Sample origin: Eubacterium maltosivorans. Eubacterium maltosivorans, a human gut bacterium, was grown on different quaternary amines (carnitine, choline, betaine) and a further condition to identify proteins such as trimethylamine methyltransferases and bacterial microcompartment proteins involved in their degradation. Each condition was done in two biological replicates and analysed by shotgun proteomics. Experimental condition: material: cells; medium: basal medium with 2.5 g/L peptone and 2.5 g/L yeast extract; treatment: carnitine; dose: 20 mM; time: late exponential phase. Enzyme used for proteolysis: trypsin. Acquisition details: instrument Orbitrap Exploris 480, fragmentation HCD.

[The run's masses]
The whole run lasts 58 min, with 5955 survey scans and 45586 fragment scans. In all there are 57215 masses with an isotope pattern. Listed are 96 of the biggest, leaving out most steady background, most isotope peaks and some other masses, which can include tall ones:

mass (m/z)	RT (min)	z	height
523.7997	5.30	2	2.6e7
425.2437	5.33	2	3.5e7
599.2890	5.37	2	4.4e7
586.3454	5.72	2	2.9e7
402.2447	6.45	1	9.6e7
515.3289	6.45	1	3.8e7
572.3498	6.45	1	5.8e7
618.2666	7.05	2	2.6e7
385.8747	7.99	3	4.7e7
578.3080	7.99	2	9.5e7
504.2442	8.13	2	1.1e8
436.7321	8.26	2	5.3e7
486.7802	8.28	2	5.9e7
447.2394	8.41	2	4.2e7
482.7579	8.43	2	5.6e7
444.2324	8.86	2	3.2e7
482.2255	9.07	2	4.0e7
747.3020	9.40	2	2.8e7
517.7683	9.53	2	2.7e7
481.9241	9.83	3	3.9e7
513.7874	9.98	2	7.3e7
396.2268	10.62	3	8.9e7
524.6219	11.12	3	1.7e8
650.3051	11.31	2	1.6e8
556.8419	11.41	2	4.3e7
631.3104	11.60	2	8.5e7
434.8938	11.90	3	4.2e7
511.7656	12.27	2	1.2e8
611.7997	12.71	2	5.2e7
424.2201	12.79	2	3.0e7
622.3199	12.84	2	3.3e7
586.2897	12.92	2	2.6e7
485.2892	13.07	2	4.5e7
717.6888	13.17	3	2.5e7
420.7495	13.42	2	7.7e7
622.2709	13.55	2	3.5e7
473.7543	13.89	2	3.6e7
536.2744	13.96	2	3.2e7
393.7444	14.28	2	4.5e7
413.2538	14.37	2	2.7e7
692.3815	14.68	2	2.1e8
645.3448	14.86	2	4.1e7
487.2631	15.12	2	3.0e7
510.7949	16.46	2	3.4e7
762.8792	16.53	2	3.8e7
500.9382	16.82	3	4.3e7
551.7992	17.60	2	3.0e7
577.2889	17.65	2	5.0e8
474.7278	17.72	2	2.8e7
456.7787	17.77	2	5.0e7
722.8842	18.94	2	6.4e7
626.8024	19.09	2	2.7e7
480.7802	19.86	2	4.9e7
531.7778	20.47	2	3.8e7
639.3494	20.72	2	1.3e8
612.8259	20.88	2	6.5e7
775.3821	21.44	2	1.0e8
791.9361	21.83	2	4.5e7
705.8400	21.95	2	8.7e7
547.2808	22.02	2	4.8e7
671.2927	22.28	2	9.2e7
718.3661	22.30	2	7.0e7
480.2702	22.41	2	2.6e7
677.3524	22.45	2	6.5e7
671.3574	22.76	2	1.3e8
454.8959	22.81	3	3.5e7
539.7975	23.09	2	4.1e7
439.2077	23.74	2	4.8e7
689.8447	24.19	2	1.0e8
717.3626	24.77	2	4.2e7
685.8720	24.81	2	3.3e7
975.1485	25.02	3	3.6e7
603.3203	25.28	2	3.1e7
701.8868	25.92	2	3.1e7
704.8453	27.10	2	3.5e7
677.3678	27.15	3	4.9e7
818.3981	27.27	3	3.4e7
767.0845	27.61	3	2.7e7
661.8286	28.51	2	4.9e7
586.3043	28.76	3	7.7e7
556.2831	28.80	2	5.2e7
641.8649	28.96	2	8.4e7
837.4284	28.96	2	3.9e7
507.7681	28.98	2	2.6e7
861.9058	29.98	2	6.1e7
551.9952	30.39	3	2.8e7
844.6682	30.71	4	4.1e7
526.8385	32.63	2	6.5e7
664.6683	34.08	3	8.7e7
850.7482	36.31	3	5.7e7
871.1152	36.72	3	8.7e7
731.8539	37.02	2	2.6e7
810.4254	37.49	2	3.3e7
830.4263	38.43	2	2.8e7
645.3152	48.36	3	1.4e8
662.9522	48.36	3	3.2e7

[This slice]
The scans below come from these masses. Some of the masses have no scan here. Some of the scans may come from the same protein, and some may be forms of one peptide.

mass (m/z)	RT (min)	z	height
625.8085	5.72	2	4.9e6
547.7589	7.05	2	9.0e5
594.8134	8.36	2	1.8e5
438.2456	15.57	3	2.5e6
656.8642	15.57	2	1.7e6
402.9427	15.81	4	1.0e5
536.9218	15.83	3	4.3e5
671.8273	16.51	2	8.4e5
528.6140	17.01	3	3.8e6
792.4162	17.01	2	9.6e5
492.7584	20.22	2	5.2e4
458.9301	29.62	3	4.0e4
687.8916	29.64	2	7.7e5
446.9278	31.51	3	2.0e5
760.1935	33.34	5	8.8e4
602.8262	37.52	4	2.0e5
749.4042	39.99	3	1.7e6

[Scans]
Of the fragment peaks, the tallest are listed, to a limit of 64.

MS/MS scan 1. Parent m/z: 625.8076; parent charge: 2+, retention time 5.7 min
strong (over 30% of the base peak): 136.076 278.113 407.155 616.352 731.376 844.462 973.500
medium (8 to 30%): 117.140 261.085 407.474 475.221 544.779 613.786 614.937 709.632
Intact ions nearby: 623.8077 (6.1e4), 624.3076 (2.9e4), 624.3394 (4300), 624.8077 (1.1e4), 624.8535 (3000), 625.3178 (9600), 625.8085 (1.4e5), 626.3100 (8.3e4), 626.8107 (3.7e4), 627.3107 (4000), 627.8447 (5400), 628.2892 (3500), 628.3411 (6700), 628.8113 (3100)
Interpreted peaks:
y5+	616.352
y6+ +D	731.376
y7+ +I	844.462
y8+ +E	973.500
b2+ +YN	278.113
b3+ +E	407.155
b2-NH3+	261.085
imm Y	136.076
Candidates, best first:
1) YNEIDAQNKR (probable, 90%)
From: YicC family protein (CPZ25_006725, A0A4P9C8D9)

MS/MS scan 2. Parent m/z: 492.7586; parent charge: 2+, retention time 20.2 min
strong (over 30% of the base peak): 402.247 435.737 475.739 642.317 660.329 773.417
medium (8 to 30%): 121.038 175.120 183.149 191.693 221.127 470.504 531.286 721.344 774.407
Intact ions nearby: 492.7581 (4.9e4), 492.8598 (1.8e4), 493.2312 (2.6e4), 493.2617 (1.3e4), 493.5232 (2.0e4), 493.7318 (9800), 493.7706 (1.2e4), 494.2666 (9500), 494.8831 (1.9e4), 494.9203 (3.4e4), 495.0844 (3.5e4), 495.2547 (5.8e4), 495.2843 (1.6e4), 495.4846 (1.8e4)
Interpreted peaks:
y1+ +R	175.120
y3+ +NI	402.247
y4+ +E	531.286
y5+ +E	660.329
y6+ +I	773.417
y7++ +P	435.737
y5-H2O+	642.317
Candidates, best first:
1) NPIEENIR (secure, 99%)
From: YicC family protein (CPZ25_006725, A0A4P9C8D9)

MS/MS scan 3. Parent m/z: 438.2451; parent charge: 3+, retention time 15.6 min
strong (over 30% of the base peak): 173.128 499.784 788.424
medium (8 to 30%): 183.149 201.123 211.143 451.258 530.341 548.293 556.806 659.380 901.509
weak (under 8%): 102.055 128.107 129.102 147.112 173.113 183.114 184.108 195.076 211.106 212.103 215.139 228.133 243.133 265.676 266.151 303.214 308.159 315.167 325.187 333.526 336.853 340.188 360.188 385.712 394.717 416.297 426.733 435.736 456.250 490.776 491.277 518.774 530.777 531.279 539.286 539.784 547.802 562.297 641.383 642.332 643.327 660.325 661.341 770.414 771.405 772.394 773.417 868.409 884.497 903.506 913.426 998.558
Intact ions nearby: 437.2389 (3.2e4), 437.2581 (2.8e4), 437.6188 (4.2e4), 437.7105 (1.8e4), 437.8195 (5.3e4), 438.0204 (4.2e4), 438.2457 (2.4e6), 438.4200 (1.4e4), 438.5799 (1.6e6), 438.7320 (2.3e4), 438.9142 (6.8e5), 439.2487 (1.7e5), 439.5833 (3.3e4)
Interpreted peaks:
y1+ +K	147.112
y2+ +R	303.214
y3+ +I	416.297
y4+ +N	530.341
y4++	265.676
y5+ +E	659.380
y6+ +E	788.424
y6++	394.717
y7+ +I	901.509
y7++	451.258
y8+ +P	998.558
y8++	499.784
y8+++	333.526
y9++ +N	556.806
b2+ +SL	201.123
b3+ +N	315.167
y1-H2O+	129.102
y6-H2O+	770.414
y6-NH3+	771.405
y6-H2O++	385.712
y8-H2O++	490.776
y9-H2O++	547.802
y9-NH3++	548.293
b2-H2O+	183.114
a2+	173.128
PI-CO internal	183.149
NP-CO internal	184.108
PI internal	211.143
NP internal	212.103
IE-CO internal	215.139
LN internal	228.133
IE internal	243.133
LNP internal	325.187
PIE internal	340.188
imm E	102.055
Candidates, best first:
1) SLNPIEENIRK (secure, 99%)
From: YicC family protein (CPZ25_006725, A0A4P9C8D9)

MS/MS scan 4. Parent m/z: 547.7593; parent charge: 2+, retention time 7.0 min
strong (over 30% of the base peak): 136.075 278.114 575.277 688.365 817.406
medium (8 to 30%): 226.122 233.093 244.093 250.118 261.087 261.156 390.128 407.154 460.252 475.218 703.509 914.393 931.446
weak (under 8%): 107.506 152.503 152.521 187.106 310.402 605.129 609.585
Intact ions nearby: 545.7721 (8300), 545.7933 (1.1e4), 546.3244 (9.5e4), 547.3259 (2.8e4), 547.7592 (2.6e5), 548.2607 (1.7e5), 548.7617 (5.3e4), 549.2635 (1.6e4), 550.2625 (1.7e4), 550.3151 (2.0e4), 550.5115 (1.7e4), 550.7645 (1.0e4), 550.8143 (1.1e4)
Relative to scan 1, the neutral mass is about 156.10 Da lighter. Recurring here: that scan's b2+ and b3+. Shifted by that mass: that scan's y5+ to 460.252 (y4+ here), y6+ to 575.277 (y5+ here), y7+ to 688.365 (y6+ here), y8+ to 817.406 (y7+ here).
Interpreted peaks:
y2+ +NK	261.156
y4+ +AQ	460.252
y5+ +D	575.277
y6+ +I	688.365
y7+ +E	817.406
y8+ +N	931.446
b2+ +YN	278.114
b3+ +E	407.154
b2-NH3+	261.087
b3-NH3+	390.128
a2+	250.118
NE internal	244.093
imm Y	136.075
Candidates, best first:
1) YNEIDAQNK (secure, 99%)
From: YicC family protein (CPZ25_006725, A0A4P9C8D9)

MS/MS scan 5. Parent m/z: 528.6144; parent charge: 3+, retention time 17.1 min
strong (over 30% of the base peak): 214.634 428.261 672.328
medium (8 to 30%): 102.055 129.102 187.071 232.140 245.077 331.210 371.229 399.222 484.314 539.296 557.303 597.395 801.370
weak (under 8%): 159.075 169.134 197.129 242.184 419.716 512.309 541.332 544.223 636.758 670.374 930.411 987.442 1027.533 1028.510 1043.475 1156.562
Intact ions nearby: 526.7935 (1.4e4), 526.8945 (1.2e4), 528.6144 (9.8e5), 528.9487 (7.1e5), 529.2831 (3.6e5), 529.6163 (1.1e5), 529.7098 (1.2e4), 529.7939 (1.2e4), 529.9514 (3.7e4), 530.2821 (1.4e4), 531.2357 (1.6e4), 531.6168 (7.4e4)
Interpreted peaks:
y2+ +GR	232.140
y3+ +V	331.210
y4+ +P	428.261
y4++	214.634
y5+ +E	557.303
y6+ +D	672.328
y7+ +E	801.370
y8+ +E	930.411
y9+ +G	987.442
b2+ +LK	242.184
b3+ +E	371.229
b4+ +I	484.314
b5+ +L	597.395
b9+	1027.533
b10+ +E	1156.562
y5-H2O+	539.296
GE-CO internal	159.075
PV-CO internal	169.134
GE internal	187.071
PV internal	197.129
ED internal	245.077
imm E	102.055
Candidates, best first:
1) LKEILGEEDEPVGR (secure, 99%)
From: YicC family protein (CPZ25_006725, A0A4P9C8D9)

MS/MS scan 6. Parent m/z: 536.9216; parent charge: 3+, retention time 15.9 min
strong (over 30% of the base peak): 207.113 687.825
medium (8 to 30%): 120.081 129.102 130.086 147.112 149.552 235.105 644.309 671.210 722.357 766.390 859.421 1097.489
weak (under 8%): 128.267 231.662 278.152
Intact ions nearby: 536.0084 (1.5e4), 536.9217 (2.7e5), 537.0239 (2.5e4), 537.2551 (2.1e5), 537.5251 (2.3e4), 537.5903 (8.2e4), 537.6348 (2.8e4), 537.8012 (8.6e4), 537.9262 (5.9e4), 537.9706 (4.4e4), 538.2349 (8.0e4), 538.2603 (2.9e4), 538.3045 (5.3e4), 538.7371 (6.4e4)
Interpreted peaks:
y1+ +K	147.112
y2+ +M	278.152
y6+	722.357
y11++	644.309
y12++ +S	687.825
b2+ +SF	235.105
y1-H2O+	129.102
y1-NH3+	130.086
a2+	207.113
imm F	120.081
Candidates, best first:
1) SFSGNKEHLAEMMK (probable, 90%)
From: 2-oxoacid:ferredoxin oxidoreductase subunit beta (CPZ25_016875, A0A4V1GMD7)

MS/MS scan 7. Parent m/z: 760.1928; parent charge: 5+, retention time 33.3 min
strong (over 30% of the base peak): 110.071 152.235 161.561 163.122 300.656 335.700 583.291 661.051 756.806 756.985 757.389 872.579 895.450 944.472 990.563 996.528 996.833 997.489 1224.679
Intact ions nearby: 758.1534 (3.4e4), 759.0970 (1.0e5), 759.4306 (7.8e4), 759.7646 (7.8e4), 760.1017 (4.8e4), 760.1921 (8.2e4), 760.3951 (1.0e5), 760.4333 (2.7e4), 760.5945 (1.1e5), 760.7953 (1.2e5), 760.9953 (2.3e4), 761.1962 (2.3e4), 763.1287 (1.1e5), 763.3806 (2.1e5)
Interpreted peaks:
y6++	335.700
y12+	1224.679
y25+++	944.472
b5++	300.656
b15++	895.450
b5-NH3+	583.291
imm H	110.071
Candidates, best first:
1) QSDRIPIGVFYENNRPTFAETHPVLSTGPVLADR (uncertain, 55%)
2) other (uncertain, 45%)
From: 2-oxoacid:ferredoxin oxidoreductase subunit beta (CPZ25_016875, A0A4V1GMD7), if the peptide is right

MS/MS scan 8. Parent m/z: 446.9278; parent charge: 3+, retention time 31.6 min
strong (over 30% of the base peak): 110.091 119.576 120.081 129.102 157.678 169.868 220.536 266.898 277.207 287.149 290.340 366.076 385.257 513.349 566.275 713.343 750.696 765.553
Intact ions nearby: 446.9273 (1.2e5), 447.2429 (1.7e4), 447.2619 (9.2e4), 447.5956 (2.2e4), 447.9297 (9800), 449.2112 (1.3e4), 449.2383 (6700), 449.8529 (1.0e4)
Interpreted peaks:
y3+ +LPR	385.257
y4+ +K	513.349
b4+	566.275
b5+ +F	713.343
b2-NH3+	287.149
imm F	120.081
Candidates, best first:
1) FRDFFLKLPR (probable, 90%)
From: YicC family protein (CPZ25_006725, A0A4P9C8D9)

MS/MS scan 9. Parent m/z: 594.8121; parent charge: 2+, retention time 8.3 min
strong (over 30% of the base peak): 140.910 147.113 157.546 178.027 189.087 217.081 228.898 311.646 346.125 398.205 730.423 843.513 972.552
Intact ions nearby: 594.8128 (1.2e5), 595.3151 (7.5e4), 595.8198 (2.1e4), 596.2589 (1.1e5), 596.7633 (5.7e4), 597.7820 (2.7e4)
Interpreted peaks:
y1+ +K	147.113
y6+	730.423
y7+ +L	843.513
y8+ +E	972.552
b2+ +SE	217.081
b3+ +E	346.125
a2+	189.087
Candidates, best first:
1) SEELINRAEK (probable, 90%)
From: Acetylornithine aminotransferase (argD, A0A4P9C4Y5)

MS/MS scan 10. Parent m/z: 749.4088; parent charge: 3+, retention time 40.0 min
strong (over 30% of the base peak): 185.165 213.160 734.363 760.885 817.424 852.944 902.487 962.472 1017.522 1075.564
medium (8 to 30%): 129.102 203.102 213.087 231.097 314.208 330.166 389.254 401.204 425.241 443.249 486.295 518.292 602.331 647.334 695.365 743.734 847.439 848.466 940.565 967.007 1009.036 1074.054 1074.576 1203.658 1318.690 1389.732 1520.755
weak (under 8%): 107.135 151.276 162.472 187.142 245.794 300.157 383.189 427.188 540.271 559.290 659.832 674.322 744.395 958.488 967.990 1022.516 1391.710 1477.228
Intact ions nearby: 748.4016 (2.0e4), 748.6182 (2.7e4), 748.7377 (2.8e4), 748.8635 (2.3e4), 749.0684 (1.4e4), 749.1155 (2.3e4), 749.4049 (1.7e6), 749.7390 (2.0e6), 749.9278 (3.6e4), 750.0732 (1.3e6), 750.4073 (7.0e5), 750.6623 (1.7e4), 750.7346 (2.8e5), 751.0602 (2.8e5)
Interpreted peaks:
y3+ +LTR	389.254
y4+ +E	518.292
y5+ +E	647.334
y6+ +S	734.363
y7+ +I	847.439
y8+ +D	962.472
y9+ +L	1075.564
y10+ +K	1203.658
y10++	602.331
y11+ +D	1318.690
y12+ +A	1389.732
y12++	695.365
y13+ +M	1520.755
y13++	760.885
y14++ +I	817.424
y15++ +A	852.944
y16++ +V	902.487
y17++ +E	967.007
y18++ +T	1017.522
y19++ +L	1074.054
b2+ +VL	213.160
b3+ +T	314.208
b4+ +E	443.249
y17-NH3++	958.488
b4-H2O+	425.241
a2+	185.165
prec-NH3+++	743.734
TE-CO internal	203.102
TE-H2O internal	213.087
TE internal	231.097
EVA internal	300.157
TEV internal	330.166
TEVA internal	401.204
Candidates, best first:
1) VLTEVAIMADKLDISEELTR (probable, 90%)
From: YicC family protein (CPZ25_006725, A0A4P9C8D9)

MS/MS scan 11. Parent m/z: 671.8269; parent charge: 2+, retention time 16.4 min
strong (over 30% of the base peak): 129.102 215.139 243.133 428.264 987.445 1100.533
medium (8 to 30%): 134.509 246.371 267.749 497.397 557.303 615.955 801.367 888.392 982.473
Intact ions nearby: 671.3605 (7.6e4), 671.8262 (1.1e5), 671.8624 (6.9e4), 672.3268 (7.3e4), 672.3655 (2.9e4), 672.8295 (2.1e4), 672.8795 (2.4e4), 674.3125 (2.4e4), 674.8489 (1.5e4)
Relative to scan 5, this peptide measures about 241.18 Da lighter. Shared peaks include that scan's y4+, y5+, y7+ and y9+. Moved by the same mass: scan 5's b4+ to 243.133 (b2+ here).
Interpreted peaks:
y4+	428.264
y5+ +E	557.303
y7+ +ED	801.367
y9+ +GE	987.445
y10+ +L	1100.533
b2+ +EI	243.133
a2+	215.139
Candidates, best first:
1) EILGEEDEPVGR (probable, 90%)
From: YicC family protein (CPZ25_006725, A0A4P9C8D9)

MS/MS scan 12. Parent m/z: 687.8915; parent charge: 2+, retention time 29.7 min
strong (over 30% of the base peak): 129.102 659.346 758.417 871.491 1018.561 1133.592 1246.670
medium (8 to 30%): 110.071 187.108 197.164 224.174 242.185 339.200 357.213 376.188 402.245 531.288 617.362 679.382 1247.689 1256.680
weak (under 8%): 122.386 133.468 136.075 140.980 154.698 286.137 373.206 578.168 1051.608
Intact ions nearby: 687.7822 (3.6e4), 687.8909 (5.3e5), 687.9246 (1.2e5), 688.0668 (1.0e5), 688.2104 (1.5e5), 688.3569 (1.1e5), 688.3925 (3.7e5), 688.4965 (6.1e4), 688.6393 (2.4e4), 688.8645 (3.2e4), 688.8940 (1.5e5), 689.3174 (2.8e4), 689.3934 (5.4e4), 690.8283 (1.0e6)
Interpreted peaks:
y3+ +LNR	402.245
y4+ +E	531.288
y5+ +Q	659.346
y6+ +V	758.417
y7+ +L	871.491
y8+ +F	1018.561
y9+ +D	1133.592
y10+ +L	1246.670
b2+ +KL	242.185
b3+ +D	357.213
b5+ +FL	617.362
b2-H2O+	224.174
b3-H2O+	339.200
prec-NH3++	679.382
LDF internal	376.188
Candidates, best first:
1) KLDFLVQELNR (secure, 99%)
From: YicC family protein (CPZ25_006725, A0A4P9C8D9)

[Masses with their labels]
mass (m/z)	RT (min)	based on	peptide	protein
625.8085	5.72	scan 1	YNEIDAQNKR	YicC family protein (A0A4P9C8D9)
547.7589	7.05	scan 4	YNEIDAQNK	YicC family protein (A0A4P9C8D9)
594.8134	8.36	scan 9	SEELINRAEK	argD
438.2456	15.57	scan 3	SLNPIEENIRK	YicC family protein (A0A4P9C8D9)
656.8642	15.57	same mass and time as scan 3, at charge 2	SLNPIEENIRK	YicC family protein (A0A4P9C8D9)
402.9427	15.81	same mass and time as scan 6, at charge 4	SFSGNKEHLAEMMK	2-oxoacid:ferredoxin oxidoreductase subunit beta (A0A4V1GMD7)
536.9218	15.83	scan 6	SFSGNKEHLAEMMK	2-oxoacid:ferredoxin oxidoreductase subunit beta (A0A4V1GMD7)
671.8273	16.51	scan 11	EILGEEDEPVGR	YicC family protein (A0A4P9C8D9)
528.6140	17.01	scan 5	LKEILGEEDEPVGR	YicC family protein (A0A4P9C8D9)
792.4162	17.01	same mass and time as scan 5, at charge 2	LKEILGEEDEPVGR	YicC family protein (A0A4P9C8D9)
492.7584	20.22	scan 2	NPIEENIR	YicC family protein (A0A4P9C8D9)
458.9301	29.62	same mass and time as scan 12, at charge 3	KLDFLVQELNR	YicC family protein (A0A4P9C8D9)
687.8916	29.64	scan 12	KLDFLVQELNR	YicC family protein (A0A4P9C8D9)
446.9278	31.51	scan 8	FRDFFLKLPR	YicC family protein (A0A4P9C8D9)
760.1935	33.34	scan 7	QSDRIPIGVFYENNRPTFAETHPVLSTGPVLADR (uncertain)	2-oxoacid:ferredoxin oxidoreductase subunit beta (A0A4V1GMD7), if the peptide is right
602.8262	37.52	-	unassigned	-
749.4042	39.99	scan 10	VLTEVAIMADKLDISEELTR	YicC family protein (A0A4P9C8D9)

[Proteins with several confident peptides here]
- Scans 1, 2, 3, 4, 5, 8, 10, 11 and 12: 9 peptides of YicC family protein (CPZ25_006725, A0A4P9C8D9). These scans cover residues 30-50, 67-76, 206-225 and 233-257 of its 293 residues.